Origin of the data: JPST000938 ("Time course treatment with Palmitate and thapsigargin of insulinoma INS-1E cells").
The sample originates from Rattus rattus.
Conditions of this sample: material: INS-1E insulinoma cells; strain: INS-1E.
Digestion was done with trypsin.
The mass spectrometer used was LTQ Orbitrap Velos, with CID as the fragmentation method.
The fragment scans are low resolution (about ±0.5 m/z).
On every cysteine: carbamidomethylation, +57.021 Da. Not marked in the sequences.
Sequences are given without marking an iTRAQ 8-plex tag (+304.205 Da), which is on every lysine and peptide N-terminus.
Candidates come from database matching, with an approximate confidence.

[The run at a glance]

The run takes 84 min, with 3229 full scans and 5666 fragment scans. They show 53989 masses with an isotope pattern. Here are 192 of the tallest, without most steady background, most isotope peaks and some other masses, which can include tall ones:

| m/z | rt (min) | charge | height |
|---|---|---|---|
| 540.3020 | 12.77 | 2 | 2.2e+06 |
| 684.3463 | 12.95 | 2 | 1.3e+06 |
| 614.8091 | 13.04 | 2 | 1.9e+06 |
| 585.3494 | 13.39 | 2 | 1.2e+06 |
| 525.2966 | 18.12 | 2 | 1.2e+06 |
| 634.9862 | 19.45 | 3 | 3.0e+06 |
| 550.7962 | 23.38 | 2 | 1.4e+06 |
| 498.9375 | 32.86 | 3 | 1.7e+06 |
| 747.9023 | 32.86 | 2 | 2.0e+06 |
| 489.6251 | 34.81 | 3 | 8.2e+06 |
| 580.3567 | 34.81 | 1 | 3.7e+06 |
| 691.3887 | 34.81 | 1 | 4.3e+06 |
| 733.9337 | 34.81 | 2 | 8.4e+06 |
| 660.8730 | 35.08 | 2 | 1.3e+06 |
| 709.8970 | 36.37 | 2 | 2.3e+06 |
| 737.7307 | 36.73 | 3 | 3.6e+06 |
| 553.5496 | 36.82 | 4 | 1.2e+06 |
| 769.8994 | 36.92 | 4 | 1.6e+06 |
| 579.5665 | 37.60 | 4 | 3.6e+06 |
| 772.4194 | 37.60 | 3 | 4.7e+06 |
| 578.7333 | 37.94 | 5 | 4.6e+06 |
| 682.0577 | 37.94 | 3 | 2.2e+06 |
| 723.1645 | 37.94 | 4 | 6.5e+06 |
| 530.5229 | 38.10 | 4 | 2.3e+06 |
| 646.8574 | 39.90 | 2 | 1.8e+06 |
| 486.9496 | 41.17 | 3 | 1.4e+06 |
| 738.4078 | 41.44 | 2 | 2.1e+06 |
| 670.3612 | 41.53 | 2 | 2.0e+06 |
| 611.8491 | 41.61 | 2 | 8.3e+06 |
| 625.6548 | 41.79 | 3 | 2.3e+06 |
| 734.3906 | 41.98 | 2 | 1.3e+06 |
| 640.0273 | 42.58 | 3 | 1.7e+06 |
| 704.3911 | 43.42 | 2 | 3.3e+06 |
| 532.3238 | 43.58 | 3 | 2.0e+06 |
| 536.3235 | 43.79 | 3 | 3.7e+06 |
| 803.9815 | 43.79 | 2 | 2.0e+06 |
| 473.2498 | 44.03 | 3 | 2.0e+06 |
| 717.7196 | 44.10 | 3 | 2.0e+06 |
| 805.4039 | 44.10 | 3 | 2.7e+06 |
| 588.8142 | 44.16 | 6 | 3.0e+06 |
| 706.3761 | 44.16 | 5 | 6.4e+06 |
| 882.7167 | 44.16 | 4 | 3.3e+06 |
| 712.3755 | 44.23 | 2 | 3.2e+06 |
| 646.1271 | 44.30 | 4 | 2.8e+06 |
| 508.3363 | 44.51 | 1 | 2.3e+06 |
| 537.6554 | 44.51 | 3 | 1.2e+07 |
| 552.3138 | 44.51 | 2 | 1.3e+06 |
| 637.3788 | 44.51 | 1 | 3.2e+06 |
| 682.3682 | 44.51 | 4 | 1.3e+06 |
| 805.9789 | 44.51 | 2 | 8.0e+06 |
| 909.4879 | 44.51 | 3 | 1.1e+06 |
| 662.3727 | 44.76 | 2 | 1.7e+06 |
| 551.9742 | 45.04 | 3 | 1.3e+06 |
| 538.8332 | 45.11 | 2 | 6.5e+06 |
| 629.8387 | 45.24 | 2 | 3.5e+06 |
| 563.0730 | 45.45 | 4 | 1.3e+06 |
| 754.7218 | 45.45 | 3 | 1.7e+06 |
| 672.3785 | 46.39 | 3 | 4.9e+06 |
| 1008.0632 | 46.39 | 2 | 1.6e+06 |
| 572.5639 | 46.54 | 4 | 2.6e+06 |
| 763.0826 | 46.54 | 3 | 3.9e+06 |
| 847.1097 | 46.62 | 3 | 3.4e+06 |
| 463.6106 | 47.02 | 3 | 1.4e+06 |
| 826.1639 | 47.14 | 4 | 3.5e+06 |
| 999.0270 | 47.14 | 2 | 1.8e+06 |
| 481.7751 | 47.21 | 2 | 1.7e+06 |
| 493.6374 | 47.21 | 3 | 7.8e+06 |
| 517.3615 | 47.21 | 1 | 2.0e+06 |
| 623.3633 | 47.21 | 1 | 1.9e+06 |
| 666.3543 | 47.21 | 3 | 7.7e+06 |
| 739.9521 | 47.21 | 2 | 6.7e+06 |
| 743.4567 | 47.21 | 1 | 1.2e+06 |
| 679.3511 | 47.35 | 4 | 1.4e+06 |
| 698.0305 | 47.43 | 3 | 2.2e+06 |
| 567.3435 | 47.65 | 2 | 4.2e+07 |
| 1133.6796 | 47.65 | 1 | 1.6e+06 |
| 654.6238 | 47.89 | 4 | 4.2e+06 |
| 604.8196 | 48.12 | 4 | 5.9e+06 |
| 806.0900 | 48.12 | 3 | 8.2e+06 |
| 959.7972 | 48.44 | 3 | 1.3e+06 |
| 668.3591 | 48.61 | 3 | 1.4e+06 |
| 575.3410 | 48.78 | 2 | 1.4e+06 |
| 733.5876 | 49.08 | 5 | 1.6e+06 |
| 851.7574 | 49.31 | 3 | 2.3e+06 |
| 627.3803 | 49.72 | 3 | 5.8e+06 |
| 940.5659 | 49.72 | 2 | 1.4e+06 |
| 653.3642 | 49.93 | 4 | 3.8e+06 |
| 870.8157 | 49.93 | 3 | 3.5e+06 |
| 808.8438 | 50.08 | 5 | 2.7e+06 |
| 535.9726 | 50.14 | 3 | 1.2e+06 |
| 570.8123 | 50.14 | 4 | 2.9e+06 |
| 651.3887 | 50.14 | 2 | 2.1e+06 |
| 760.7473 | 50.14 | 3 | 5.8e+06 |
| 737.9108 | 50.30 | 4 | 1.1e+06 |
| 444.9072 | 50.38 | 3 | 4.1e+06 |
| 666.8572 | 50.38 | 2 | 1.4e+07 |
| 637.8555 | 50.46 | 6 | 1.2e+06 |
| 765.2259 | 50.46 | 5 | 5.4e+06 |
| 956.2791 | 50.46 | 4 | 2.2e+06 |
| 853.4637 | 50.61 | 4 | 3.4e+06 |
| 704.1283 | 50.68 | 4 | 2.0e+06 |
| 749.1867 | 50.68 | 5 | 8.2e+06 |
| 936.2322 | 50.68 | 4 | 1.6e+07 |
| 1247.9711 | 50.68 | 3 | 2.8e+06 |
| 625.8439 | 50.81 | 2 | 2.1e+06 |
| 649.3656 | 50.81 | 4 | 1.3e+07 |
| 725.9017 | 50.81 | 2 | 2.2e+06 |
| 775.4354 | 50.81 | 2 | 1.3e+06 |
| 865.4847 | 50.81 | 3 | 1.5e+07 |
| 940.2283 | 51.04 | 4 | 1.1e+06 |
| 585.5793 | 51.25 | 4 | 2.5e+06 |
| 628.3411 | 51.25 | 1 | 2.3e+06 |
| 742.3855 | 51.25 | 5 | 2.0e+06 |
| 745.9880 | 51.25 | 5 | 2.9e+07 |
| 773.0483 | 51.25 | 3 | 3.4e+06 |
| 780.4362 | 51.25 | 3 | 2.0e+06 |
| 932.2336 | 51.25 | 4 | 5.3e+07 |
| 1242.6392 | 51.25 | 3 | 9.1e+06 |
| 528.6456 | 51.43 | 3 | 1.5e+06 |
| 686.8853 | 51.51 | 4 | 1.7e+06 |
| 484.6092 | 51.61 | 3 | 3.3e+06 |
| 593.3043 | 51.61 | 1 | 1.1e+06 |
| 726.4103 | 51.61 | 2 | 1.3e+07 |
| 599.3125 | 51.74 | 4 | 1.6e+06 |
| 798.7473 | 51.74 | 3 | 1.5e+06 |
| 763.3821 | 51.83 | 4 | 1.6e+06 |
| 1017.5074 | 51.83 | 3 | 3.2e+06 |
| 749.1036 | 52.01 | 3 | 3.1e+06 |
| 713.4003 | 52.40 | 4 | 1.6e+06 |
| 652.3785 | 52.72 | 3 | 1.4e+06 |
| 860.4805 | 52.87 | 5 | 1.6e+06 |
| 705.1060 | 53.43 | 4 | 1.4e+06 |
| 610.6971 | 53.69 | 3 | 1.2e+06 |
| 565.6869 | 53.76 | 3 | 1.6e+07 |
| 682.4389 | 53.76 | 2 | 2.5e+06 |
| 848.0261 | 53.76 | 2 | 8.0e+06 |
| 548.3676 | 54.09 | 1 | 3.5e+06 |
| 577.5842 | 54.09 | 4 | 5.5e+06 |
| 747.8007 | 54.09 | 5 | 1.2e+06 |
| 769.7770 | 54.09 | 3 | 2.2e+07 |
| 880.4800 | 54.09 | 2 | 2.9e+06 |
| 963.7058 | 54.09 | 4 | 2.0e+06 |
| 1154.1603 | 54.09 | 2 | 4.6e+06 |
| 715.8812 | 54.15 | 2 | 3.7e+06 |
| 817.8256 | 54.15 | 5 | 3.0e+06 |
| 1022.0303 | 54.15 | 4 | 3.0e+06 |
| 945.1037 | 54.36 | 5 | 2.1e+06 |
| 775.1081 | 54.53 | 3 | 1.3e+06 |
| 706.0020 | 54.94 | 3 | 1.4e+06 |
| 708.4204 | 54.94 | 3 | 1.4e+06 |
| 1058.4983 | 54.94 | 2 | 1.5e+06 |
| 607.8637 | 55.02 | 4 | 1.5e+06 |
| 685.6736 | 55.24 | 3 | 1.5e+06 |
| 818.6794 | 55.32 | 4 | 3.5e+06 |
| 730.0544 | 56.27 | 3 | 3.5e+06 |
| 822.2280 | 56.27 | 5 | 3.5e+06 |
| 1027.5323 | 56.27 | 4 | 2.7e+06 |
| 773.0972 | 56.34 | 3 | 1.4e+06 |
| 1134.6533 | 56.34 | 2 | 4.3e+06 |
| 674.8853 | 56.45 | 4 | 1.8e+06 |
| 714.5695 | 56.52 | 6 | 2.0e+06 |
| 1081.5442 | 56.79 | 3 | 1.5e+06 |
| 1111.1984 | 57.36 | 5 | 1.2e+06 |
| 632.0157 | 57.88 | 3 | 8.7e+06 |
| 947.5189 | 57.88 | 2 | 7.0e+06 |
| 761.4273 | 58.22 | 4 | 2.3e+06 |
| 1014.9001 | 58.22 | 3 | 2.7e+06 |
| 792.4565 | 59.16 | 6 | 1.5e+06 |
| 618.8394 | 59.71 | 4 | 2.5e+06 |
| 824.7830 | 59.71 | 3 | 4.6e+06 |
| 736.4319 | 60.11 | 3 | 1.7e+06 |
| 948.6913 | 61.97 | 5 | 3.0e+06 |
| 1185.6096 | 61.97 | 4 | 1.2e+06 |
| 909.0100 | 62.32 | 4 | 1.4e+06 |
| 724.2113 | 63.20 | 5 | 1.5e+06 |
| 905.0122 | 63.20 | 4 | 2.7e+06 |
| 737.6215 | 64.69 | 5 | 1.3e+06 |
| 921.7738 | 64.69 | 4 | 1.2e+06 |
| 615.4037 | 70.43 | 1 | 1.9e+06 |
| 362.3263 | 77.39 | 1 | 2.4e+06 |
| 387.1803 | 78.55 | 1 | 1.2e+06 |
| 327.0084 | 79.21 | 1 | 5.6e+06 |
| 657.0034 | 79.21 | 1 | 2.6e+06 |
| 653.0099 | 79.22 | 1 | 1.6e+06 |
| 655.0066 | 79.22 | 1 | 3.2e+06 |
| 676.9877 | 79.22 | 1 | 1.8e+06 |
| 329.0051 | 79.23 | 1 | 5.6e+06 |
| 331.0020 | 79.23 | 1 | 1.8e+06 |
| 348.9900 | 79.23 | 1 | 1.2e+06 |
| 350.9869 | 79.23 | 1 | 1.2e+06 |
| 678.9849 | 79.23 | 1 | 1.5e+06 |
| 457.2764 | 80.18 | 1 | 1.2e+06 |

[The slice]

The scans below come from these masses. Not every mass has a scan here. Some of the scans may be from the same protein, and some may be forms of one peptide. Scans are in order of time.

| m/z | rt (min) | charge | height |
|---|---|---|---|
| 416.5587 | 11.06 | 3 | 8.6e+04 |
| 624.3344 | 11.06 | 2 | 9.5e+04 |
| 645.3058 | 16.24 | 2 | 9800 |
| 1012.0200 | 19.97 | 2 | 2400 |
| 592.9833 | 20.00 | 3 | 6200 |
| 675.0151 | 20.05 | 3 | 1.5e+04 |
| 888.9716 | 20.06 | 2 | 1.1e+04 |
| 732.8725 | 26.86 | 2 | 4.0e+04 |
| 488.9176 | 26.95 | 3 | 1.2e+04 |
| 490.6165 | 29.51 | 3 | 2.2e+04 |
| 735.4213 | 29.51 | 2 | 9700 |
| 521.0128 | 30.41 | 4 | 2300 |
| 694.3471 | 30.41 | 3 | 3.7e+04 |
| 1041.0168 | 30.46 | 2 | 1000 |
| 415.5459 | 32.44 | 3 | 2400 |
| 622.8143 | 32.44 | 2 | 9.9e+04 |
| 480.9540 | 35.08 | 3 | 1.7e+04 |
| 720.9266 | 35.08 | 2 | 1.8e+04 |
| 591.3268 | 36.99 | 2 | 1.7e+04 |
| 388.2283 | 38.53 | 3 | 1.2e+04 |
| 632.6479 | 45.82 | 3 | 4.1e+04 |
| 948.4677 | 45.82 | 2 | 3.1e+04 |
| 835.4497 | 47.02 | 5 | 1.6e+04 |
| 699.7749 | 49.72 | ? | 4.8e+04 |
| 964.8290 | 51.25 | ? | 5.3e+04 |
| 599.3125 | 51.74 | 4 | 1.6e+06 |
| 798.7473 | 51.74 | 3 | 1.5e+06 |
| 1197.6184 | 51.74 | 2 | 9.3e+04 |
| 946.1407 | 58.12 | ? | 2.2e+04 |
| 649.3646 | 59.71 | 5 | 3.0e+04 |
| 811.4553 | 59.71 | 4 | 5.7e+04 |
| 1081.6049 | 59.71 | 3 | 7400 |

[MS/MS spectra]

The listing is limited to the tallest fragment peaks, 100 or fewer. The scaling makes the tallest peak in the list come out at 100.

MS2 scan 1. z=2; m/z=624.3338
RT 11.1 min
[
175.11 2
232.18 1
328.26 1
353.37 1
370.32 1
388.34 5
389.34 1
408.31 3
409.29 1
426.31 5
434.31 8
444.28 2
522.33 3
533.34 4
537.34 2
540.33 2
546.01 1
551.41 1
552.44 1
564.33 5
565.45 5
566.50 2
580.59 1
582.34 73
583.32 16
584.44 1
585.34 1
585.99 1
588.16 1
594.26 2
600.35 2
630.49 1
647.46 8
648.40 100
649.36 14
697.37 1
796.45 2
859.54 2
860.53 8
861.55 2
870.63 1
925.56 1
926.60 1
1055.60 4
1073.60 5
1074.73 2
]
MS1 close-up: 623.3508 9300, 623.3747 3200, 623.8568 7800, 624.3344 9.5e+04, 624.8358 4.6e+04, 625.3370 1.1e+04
Candidate: EVDPDGRR
Confidence in the match: 0.98
Fragment annotation:
388.34: y3
434.31: b1
533.34: b2
648.40: b3
860.53: b5
1073.60: b7
582.34: y5-H2O
1055.60: b7-H2O
389.34: y3 13C
649.36: b3 13C
861.55: b5 13C
1074.73: b7 13C

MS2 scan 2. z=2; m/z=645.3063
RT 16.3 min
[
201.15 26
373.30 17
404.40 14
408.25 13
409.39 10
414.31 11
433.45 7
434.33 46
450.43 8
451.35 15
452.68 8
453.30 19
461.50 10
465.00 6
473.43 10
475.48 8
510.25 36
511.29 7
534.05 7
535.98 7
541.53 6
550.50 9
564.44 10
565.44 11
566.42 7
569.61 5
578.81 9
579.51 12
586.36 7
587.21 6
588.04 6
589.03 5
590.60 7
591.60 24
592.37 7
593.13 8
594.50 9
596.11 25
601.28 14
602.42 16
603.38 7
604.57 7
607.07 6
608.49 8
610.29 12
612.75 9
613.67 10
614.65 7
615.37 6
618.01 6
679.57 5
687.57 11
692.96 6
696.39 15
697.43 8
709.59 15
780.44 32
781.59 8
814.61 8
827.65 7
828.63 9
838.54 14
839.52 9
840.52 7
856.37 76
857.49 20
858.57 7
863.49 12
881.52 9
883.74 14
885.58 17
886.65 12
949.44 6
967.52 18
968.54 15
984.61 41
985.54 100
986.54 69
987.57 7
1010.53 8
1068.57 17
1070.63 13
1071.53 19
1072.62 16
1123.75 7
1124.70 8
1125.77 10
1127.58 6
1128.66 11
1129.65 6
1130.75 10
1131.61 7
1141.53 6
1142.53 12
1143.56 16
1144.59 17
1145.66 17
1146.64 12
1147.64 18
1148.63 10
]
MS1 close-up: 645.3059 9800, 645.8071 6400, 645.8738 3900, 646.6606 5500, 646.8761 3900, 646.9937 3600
Candidate: ECGETFSR
Confidence in the match: 0.85
Fragment annotation:
510.25: y4
696.39: y6
856.37: y7
434.33: b1
780.44: b4
881.52: b5
863.49: b5-H2O
1010.53: b6-H2O
511.29: y4 13C
697.43: y6 13C
781.59: b4 13C
857.49: y7 13C

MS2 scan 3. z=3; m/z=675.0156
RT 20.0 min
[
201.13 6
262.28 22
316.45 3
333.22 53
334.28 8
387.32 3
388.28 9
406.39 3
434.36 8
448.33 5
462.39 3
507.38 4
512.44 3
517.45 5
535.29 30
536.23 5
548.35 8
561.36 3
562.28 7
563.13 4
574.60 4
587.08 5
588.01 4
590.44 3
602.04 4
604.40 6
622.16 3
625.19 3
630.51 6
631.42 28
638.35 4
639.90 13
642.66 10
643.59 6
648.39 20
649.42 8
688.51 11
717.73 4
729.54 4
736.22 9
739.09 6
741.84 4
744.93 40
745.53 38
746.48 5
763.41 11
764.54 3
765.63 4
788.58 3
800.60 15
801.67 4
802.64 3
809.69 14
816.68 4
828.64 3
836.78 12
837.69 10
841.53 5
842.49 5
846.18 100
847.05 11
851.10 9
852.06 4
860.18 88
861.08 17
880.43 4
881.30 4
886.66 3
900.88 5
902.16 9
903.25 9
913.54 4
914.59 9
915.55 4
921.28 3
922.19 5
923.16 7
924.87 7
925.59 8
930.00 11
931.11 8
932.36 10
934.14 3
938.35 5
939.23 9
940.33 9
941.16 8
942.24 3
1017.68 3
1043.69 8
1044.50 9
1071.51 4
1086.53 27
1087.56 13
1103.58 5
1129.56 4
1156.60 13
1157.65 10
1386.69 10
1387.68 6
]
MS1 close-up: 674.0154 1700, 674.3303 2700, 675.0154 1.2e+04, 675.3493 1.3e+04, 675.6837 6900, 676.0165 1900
Candidate: TEPLASSNRDTVDSAR
Confidence in the match: 0.99
Fragment annotation:
333.22: y3
448.33: y4
648.39: y6
763.41: y7
639.90: y12^2
744.93: y14^2
809.69: y15^2
406.39: b1
535.29: b2
745.53: b4
688.51: b10^2
739.09: b11^2
846.18: b13^2
1103.58: y10-NH3
800.60: y15-H2O^2
507.38: a2
536.23: b2 13C
649.42: y6 13C
746.48: b4 13C
764.54: y7 13C

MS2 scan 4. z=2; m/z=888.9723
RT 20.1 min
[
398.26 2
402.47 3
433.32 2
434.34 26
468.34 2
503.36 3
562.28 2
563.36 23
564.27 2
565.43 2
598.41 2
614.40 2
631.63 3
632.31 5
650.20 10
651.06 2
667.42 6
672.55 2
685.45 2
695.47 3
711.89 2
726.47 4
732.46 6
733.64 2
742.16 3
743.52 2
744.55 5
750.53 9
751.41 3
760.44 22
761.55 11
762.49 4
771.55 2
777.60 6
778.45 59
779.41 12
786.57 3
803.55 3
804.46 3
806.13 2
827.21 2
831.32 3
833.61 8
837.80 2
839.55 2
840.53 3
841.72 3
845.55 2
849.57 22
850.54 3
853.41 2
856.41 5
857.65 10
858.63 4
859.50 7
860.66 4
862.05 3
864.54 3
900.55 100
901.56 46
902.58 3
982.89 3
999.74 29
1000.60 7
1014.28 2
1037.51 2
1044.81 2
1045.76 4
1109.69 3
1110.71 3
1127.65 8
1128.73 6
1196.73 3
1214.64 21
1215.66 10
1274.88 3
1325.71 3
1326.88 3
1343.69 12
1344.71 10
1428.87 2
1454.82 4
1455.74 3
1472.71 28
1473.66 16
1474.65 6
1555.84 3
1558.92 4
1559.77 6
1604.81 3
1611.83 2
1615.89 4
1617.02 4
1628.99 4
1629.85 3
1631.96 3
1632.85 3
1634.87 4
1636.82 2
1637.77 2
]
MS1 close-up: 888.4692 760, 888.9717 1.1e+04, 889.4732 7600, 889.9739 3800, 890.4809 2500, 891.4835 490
Candidate: EESQVPATQTVQR
Confidence in the match: 0.99
Fragment annotation:
503.36: y4
732.46: y6
803.55: y7
900.55: y8
999.74: y9
1127.65: y10
1214.64: y11
1343.69: y12
434.34: b1
563.36: b2
650.20: b3
778.45: b4
614.40: y5-NH3
1109.69: y10-H2O
1110.71: y10-NH3
1196.73: y11-H2O
1325.71: y12-H2O
632.31: b3-H2O
760.44: b4-H2O
859.50: b5-H2O
750.53: a4
849.57: a5
564.27: b2 13C
651.06: b3 13C
733.64: y6 13C
761.55: b4-H2O 13C
779.41: b4 13C
860.66: b5-H2O 13C
901.56: y8 13C
1000.60: y9 13C
1215.66: y11 13C
1344.71: y12 13C

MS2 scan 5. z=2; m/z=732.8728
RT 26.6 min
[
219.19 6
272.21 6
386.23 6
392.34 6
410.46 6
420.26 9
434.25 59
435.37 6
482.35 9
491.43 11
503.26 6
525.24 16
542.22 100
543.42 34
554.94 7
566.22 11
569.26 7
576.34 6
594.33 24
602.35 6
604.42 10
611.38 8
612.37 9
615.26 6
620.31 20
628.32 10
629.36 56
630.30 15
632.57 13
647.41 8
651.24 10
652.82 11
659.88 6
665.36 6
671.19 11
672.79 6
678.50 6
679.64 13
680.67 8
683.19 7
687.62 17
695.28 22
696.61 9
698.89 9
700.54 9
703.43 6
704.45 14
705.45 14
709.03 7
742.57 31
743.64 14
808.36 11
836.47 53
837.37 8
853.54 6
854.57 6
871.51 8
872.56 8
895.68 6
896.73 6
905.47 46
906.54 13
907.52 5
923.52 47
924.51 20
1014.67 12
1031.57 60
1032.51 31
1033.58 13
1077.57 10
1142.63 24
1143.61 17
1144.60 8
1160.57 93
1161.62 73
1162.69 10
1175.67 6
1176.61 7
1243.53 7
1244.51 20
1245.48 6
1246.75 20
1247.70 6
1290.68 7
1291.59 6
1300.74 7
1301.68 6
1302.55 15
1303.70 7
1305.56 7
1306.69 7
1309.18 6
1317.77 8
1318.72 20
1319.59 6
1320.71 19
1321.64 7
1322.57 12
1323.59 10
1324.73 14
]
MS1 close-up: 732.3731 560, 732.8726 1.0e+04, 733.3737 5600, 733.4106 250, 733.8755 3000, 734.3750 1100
Candidate: ECELSPGVNR
Confidence in the match: 0.99
Fragment annotation:
542.22: y5
629.36: y6
742.57: y7
871.51: y8
1031.57: y9
434.25: b1
594.33: b2
836.47: b4
923.52: b5
1077.57: b7
1176.61: b8
1290.68: b9
272.21: y2-NH3
611.38: y6-H2O
612.37: y6-NH3
853.54: y8-H2O
854.57: y8-NH3
576.34: b2-H2O
905.47: b5-H2O
695.28: a3
435.37: b1 13C
630.30: y6 13C
743.64: y7 13C
837.37: b4 13C
906.54: b5-H2O 13C
924.51: b5 13C
1032.51: y9 13C
1291.59: b9 13C

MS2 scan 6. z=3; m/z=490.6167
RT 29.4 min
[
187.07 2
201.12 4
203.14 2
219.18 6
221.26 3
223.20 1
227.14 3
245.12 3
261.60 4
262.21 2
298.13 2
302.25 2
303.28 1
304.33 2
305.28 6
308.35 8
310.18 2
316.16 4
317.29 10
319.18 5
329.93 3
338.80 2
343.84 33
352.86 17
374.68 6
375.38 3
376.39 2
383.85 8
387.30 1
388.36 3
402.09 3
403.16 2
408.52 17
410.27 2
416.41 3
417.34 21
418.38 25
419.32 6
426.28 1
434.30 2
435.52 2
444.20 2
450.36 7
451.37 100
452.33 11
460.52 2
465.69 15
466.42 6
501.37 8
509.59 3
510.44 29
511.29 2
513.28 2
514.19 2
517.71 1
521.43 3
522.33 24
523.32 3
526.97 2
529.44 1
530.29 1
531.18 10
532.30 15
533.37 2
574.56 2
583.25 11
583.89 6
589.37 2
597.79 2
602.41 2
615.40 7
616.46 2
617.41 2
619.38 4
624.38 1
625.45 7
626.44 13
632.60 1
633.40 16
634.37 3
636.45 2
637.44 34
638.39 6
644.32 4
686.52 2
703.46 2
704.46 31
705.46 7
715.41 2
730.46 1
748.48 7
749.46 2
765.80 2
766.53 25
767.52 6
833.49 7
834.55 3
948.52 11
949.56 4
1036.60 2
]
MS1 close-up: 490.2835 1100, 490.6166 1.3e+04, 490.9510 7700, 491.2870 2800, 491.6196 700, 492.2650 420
Candidate: LNTAEDAK
Confidence in the match: 0.99
Fragment annotation:
451.37: y1
522.33: y2
637.44: y3
766.53: y4
383.85: y4^2
418.38: b1
532.30: b2
633.40: b3
317.29: b3^2
704.46: b4
352.86: b4^2
833.49: b5
417.34: b5^2
948.52: b6
510.44: b7^2
434.30: y1-NH3
619.38: y3-H2O
748.48: y4-H2O
615.40: b3-H2O
343.84: b4-H2O^2
408.52: b5-H2O^2
465.69: b6-H2O^2
452.33: y1 13C
523.32: y2 13C
533.37: b2 13C
616.46: b3-H2O 13C
634.37: b3 13C
638.39: y3 13C
705.46: b4 13C
767.52: y4 13C
834.55: b5 13C
949.56: b6 13C

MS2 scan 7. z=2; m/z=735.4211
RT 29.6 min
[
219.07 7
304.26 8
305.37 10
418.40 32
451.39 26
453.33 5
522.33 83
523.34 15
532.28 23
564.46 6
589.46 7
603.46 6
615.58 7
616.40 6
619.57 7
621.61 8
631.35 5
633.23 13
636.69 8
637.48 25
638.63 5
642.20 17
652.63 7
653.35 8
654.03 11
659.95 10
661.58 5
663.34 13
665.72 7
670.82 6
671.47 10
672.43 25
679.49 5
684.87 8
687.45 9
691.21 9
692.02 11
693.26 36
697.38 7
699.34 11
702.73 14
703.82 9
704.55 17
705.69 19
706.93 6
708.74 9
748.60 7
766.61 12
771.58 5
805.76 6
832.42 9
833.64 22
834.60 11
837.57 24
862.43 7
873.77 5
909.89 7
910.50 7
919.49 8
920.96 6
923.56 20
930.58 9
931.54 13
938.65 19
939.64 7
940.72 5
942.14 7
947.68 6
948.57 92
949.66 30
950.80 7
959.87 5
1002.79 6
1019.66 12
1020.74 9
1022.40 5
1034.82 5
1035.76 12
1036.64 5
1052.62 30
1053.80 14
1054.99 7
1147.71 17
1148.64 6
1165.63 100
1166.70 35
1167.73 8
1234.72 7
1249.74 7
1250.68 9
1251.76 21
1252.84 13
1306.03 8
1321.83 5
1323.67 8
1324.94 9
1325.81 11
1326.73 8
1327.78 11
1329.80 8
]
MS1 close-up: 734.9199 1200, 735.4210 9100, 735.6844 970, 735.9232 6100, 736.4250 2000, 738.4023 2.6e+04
The same neutral mass as scan 6, at another charge and at about the same time. Recurring here: scan 6's b2, b4, b5, b6, y1, y2, y3 and y4.
Candidate: LNTAEDAK
Confidence in the match: 0.99
Fragment annotation:
451.39: y1
522.33: y2
637.48: y3
766.61: y4
837.57: y5
938.65: y6
1052.62: y7
418.40: b1
532.28: b2
704.55: b4
833.64: b5
948.57: b6
1019.66: b7
748.60: y4-H2O
615.58: b3-H2O
687.45: b4-NH3
930.58: b6-H2O
931.54: b6-NH3
523.34: y2 13C
638.63: y3 13C
834.60: b5 13C
939.64: y6 13C
949.66: b6 13C
1020.74: b7 13C
1053.80: y7 13C

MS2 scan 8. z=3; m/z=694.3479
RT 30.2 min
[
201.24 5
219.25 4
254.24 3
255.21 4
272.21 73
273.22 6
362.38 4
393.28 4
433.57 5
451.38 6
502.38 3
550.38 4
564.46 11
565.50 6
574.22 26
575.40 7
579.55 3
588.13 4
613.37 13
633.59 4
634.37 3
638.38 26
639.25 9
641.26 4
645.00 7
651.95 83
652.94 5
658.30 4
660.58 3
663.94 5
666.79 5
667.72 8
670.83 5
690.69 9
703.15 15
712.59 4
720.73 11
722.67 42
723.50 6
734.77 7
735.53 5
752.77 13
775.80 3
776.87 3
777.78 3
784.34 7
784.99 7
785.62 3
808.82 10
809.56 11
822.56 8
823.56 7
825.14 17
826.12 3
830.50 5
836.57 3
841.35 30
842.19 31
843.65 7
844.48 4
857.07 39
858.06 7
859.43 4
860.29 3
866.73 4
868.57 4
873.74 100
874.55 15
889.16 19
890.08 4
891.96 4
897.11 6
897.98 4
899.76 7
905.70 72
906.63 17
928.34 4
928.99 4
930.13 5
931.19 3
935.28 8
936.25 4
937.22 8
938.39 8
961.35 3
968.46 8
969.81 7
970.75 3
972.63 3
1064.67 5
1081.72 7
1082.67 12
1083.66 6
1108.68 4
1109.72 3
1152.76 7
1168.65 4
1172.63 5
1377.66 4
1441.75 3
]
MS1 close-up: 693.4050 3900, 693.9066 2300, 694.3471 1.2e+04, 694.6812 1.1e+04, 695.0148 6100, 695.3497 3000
Candidate: GM[Oxidation]EARPM[Oxidation]ETEVLEPR
Confidence in the match: 0.95
Fragment annotation:
272.21: y2
613.37: y5
972.63: y8
722.67: y12^2
574.22: y14^3
362.38: b1
638.38: b3
841.35: b12^2
905.70: b13^2
639.25: b3 13C

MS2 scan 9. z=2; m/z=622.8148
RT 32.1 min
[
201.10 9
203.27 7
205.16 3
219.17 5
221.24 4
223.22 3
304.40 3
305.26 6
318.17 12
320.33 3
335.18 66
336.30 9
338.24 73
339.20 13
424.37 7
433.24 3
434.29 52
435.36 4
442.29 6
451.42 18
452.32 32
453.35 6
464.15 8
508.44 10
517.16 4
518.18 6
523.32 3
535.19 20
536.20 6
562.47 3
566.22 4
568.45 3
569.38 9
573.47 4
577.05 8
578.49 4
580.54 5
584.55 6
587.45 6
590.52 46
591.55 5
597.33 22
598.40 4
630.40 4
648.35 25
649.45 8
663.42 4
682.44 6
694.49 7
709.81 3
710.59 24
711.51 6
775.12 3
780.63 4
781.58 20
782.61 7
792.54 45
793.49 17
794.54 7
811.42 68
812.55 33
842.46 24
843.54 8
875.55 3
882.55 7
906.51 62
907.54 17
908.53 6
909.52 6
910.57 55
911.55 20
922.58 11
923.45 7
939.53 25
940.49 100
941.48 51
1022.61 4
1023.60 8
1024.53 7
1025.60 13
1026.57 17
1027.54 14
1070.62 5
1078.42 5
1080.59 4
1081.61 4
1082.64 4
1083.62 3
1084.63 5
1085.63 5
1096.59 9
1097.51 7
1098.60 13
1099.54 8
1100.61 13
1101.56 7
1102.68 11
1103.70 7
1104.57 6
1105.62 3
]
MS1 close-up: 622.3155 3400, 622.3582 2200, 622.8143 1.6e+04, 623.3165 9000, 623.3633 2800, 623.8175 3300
Candidate: EYLAECR
Confidence in the match: 0.99
Fragment annotation:
335.18: y2
464.15: y3
535.19: y4
648.35: y5
811.42: y6
434.29: b1
597.33: b2
781.58: b4
910.57: b5
1070.62: b6
318.17: y2-NH3
517.16: y4-H2O
630.40: y5-H2O
569.38: a2
682.44: a3
882.55: a5
435.36: b1 13C
536.20: y4 13C
598.40: b2 13C
649.45: y5 13C
782.61: b4 13C
812.55: y6 13C
911.55: b5 13C

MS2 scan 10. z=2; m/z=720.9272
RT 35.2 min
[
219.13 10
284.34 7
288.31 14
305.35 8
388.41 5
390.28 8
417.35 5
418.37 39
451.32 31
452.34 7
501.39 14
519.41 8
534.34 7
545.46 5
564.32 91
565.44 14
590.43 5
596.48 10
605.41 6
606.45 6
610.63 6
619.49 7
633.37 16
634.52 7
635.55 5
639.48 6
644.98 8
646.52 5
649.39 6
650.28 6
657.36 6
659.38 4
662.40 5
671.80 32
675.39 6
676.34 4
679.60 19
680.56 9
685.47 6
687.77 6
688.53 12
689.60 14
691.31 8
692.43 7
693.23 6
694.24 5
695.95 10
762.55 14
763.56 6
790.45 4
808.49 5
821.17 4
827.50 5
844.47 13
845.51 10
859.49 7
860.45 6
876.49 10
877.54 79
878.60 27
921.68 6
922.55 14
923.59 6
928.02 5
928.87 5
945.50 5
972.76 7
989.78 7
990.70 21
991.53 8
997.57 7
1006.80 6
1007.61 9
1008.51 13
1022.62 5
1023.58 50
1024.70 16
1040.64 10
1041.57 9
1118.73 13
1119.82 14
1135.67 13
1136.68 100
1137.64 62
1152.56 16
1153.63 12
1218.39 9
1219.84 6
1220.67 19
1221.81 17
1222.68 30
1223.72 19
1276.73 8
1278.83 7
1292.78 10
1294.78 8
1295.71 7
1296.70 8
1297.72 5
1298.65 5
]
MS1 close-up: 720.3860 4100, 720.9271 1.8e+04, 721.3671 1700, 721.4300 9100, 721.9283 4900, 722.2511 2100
Candidate: LTNEDIK
Confidence in the match: 0.99
Fragment annotation:
451.32: y1
564.32: y2
679.60: y3
808.49: y4
922.55: y5
1023.58: y6
418.37: b1
519.41: b2
633.37: b3
762.55: b4
877.54: b5
990.70: b6
662.40: y3-NH3
790.45: y4-H2O
501.39: b2-H2O
859.49: b5-H2O
390.28: a1
605.41: a3
452.34: y1 13C
565.44: y2 13C
634.52: b3 13C
680.56: y3 13C
763.56: b4 13C
878.60: b5 13C
923.59: y5 13C
991.53: b6 13C
1024.70: y6 13C

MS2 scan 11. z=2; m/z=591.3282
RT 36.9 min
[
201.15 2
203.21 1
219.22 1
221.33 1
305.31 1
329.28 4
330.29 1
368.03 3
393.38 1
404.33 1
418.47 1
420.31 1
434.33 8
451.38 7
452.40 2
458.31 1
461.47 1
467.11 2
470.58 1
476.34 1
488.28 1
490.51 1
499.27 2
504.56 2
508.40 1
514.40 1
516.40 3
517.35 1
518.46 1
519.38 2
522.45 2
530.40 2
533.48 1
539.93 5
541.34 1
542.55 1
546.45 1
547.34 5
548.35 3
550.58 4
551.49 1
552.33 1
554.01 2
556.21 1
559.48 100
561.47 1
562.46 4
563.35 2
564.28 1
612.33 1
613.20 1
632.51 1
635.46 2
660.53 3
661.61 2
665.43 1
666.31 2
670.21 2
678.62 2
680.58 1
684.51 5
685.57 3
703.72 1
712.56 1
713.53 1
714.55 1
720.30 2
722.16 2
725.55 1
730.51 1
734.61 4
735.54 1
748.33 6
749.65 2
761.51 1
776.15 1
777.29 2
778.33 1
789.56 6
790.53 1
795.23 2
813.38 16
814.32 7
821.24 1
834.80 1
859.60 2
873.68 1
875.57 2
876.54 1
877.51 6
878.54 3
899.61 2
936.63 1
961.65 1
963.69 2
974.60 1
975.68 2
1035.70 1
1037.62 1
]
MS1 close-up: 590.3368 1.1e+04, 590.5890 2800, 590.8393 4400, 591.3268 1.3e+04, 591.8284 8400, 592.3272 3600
Candidate: ELLEM[Oxidation]AR
Confidence in the match: 0.90
Fragment annotation:
748.33: y6
434.33: b1
547.34: b2
660.53: b3
789.56: b4
661.61: b3 13C
790.53: b4 13C

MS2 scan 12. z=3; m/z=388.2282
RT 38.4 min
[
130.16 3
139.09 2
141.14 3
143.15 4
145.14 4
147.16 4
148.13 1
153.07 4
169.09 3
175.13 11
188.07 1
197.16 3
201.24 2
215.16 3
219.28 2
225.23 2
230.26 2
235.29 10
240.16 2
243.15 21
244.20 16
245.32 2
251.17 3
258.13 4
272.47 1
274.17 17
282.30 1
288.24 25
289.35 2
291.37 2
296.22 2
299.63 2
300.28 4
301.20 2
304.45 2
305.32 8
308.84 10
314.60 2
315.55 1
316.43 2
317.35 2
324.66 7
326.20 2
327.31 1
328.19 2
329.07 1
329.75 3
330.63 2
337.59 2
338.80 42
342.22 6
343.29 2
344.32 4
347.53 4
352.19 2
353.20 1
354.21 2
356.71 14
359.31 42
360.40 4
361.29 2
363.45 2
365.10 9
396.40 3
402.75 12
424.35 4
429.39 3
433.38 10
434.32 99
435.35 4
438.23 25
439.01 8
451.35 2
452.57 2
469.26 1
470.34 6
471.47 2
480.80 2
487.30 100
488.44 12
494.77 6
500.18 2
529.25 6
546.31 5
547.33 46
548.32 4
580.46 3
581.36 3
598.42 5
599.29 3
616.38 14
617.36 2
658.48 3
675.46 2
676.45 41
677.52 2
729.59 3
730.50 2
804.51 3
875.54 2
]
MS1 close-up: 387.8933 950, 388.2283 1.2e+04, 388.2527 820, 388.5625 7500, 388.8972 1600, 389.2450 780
Candidate: ELEQAIR
Confidence in the match: 0.80
Runners-up: ELEQALR [0.20]
Fragment annotation for the leading candidate:
175.13: y1
288.24: y2
359.31: y3
487.30: y4
616.38: y5
308.84: y5^2
365.10: y6^2
434.32: b1
547.33: b2
274.17: b2^2
676.45: b3
338.80: b3^2
804.51: b4
402.75: b4^2
875.54: b5
438.23: b5^2
342.22: y3-NH3
360.40: y3 13C
435.35: b1 13C
488.44: y4 13C
548.32: b2 13C
617.36: y5 13C
677.52: b3 13C

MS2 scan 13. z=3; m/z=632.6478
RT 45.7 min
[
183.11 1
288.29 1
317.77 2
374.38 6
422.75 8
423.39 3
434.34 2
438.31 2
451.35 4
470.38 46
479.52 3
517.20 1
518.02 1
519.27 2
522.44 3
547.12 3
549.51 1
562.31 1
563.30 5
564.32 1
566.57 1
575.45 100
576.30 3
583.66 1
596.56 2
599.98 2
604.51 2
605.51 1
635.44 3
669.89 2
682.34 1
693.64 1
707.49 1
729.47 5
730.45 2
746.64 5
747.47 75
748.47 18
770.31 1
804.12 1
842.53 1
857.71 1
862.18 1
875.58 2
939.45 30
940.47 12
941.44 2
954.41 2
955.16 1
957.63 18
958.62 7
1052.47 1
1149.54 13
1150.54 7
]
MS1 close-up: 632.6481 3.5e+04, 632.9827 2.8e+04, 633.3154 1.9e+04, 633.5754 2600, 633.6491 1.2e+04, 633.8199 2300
Candidate: EEAIPLPCM[Oxidation]CVTR
Confidence in the match: 0.99
Fragment annotation:
939.45: y7
470.38: y7^2
1149.54: y9
575.45: y9^2
434.34: b1
563.30: b2
317.77: b3^2
747.47: b4
374.38: b4^2
422.75: b5^2
957.63: b6
479.52: b6^2
729.47: b4-H2O
564.32: b2 13C
730.45: b4-H2O 13C
748.47: b4 13C
940.47: y7 13C
958.62: b6 13C
1150.54: y9 13C

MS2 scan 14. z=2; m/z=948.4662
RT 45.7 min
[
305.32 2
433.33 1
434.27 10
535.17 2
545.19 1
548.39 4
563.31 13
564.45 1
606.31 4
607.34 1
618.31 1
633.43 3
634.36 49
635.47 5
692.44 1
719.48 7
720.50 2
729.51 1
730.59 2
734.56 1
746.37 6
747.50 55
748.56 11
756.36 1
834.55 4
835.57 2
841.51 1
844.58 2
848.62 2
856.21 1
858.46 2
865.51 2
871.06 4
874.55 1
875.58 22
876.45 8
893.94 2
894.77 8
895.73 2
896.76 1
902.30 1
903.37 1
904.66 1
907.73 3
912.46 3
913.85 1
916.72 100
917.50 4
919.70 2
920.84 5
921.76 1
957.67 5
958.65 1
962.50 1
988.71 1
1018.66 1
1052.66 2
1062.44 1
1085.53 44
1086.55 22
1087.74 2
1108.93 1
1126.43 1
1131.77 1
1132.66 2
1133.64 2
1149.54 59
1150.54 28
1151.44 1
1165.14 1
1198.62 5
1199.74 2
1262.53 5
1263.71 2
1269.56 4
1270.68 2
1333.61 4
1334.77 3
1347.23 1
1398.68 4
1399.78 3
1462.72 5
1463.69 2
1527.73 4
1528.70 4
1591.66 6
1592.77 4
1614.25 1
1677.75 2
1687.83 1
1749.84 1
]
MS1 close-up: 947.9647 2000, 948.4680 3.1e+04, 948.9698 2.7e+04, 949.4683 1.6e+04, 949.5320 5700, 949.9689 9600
The same neutral mass as scan 13, in a different charge state and at about the same time. Shared peaks include that scan's b1, b2, b4, b6 and y9.
Candidate: EEAIPLPCM[Oxidation]CVTR
Confidence in the match: 0.99
Fragment annotation:
1149.54: y9
1262.53: y10
1462.72: y12
434.27: b1
563.31: b2
634.36: b3
747.50: b4
844.58: b5
957.67: b6
606.31: a3
719.48: a4
564.45: b2 13C
635.47: b3 13C
748.56: b4 13C
958.65: b6 13C
1150.54: y9 13C
1263.71: y10 13C
1463.69: y12 13C

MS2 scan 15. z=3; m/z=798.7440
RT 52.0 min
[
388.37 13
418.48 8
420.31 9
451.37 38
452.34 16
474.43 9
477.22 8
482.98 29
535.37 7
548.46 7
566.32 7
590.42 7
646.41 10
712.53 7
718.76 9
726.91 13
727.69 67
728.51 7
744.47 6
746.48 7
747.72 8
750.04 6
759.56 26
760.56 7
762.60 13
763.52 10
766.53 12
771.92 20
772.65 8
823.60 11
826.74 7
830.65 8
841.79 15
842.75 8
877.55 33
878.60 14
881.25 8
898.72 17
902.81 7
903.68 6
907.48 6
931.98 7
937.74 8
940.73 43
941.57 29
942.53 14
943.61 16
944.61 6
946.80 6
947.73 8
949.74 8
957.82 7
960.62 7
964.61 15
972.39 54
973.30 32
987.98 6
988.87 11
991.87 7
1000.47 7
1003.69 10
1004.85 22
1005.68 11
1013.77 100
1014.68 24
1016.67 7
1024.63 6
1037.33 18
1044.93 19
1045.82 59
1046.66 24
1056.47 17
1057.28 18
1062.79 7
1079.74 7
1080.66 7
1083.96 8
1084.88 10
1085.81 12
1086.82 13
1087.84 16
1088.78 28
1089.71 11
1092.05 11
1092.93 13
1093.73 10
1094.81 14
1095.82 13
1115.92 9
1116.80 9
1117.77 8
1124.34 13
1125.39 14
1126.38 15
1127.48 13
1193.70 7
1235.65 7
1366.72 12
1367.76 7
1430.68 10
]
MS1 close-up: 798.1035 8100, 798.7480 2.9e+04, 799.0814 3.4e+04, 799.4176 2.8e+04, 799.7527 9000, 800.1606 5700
Candidate: M[Oxidation]FLNDFLNDQNRDK
Confidence in the match: 0.99
Fragment annotation:
451.37: y1
566.32: y2
964.61: y5
482.98: y5^2
1079.74: y6
1193.70: y7
727.69: y9^2
898.72: y12^2
712.53: b3
1430.68: b9
548.46: y2-H2O
972.39: y13^2 or b13^2

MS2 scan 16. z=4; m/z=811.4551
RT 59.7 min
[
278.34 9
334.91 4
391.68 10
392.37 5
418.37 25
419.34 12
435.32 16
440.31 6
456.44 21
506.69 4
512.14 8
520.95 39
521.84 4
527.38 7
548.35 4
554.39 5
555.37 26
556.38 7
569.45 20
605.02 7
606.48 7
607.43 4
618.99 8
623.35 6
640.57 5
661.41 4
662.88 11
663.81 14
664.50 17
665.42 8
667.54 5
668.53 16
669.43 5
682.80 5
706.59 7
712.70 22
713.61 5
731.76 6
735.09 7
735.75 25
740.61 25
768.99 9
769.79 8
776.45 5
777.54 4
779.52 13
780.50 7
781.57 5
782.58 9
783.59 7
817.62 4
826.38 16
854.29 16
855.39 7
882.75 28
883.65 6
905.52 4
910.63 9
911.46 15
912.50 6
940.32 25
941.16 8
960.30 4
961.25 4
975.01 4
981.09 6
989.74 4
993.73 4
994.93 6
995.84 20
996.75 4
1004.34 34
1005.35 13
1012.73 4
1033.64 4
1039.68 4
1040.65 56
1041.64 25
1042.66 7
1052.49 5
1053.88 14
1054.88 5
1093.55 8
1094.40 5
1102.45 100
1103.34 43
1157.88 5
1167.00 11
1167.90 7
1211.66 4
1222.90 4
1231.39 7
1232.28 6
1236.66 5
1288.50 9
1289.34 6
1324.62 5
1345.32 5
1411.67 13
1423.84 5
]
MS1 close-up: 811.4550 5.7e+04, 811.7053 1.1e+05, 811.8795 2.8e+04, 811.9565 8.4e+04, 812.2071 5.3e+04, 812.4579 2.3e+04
Candidate: LHLNEEPVQDLNIVLKDNDFLR
Confidence in the match: 0.99
Fragment annotation:
435.32: y3
664.50: y5
779.52: y6
1211.66: y7
662.88: y8^2
1423.84: y9
712.70: y9^2
768.99: y10^2
826.38: y11^2
882.75: y12^2
940.32: y13^2
1004.34: y14^2
1053.88: y15^2
1102.45: y16^2
1167.00: y17^2
1231.39: y18^2
1288.50: y19^2
418.37: b1
555.37: b2
278.34: b2^2
668.53: b3
782.58: b4
391.68: b4^2
911.46: b5
456.44: b5^2
1040.65: b6
520.95: b6^2
569.45: b7^2
1236.66: b8
618.99: b8^2
740.61: b10^2
854.29: b12^2
910.63: b13^2
527.38: a2
640.57: a3
556.38: b2 13C
665.42: y5 13C
669.43: b3 13C
780.50: y6 13C
912.50: b5 13C
1041.64: b6 13C

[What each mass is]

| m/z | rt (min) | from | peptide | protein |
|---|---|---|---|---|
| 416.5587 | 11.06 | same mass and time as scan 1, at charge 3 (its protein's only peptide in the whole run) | EVDPDGRR | Dnm1l (rests on one peptide) |
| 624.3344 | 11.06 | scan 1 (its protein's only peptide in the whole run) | EVDPDGRR | Dnm1l (rests on one peptide) |
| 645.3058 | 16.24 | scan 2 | ECGETFSR | Peg3 |
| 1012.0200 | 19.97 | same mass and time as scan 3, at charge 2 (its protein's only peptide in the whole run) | TEPLASSNRDTVDSAR | Fndc3a (rests on one peptide) |
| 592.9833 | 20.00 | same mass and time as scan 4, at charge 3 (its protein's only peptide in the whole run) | EESQVPATQTVQR | Akap12 (rests on one peptide) |
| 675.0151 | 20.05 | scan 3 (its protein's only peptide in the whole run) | TEPLASSNRDTVDSAR | Fndc3a (rests on one peptide) |
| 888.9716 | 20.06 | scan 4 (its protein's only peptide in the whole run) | EESQVPATQTVQR | Akap12 (rests on one peptide) |
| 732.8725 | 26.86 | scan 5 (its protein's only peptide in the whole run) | ECELSPGVNR | Srrt (rests on one peptide) |
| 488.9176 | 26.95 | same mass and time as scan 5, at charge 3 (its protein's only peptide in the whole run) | ECELSPGVNR | Srrt (rests on one peptide) |
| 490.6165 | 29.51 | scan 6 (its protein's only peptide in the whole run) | LNTAEDAK | Rangap1 (rests on one peptide) |
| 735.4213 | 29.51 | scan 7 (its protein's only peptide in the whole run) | LNTAEDAK | Rangap1 (rests on one peptide) |
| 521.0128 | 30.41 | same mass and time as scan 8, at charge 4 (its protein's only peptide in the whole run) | GM[Oxidation]EARPM[Oxidation]ETEVLEPR | Cstf2t (rests on one peptide) |
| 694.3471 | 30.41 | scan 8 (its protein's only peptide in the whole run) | GM[Oxidation]EARPM[Oxidation]ETEVLEPR | Cstf2t (rests on one peptide) |
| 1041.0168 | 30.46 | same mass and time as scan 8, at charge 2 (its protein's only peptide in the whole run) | GM[Oxidation]EARPM[Oxidation]ETEVLEPR | Cstf2t (rests on one peptide) |
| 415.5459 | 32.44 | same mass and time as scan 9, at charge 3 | EYLAECR | Peg3 |
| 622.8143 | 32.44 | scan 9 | EYLAECR | Peg3 |
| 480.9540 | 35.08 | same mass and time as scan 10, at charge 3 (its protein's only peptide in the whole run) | LTNEDIK | Cdkn2aip (rests on one peptide) |
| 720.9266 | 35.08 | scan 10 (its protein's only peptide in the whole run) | LTNEDIK | Cdkn2aip (rests on one peptide) |
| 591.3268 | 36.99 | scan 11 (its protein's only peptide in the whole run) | ELLEM[Oxidation]AR | Irf3 (rests on one peptide) |
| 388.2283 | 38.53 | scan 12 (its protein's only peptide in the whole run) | ELEQAIR (I or L uncertain) | Pacsin1 (rests on one peptide) |
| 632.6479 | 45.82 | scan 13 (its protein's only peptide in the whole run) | EEAIPLPCM[Oxidation]CVTR | Fbxo30 (rests on one peptide) |
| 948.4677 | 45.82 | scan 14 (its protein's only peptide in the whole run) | EEAIPLPCM[Oxidation]CVTR | Fbxo30 (rests on one peptide) |
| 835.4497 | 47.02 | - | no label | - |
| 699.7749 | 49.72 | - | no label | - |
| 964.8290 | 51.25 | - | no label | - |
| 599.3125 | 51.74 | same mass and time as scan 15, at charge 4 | M[Oxidation]FLNDFLNDQNRDK | Hmgcs1 |
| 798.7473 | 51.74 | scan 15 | M[Oxidation]FLNDFLNDQNRDK | Hmgcs1 |
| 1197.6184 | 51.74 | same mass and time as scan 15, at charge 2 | M[Oxidation]FLNDFLNDQNRDK | Hmgcs1 |
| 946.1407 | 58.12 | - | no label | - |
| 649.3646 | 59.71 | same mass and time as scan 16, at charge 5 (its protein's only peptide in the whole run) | LHLNEEPVQDLNIVLKDNDFLR | Rpusd2 (rests on one peptide) |
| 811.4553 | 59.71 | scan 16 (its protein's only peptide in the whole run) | LHLNEEPVQDLNIVLKDNDFLR | Rpusd2 (rests on one peptide) |
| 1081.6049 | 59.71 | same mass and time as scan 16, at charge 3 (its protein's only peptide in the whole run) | LHLNEEPVQDLNIVLKDNDFLR | Rpusd2 (rests on one peptide) |

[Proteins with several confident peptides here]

- Scans 2 and 9: 2 peptides of Paternally-expressed gene 3 protein (Peg3, A0A8I5Y6D0, Rattus norvegicus). These scans cover residues 463-470 and 484-490 of its 1660 residues.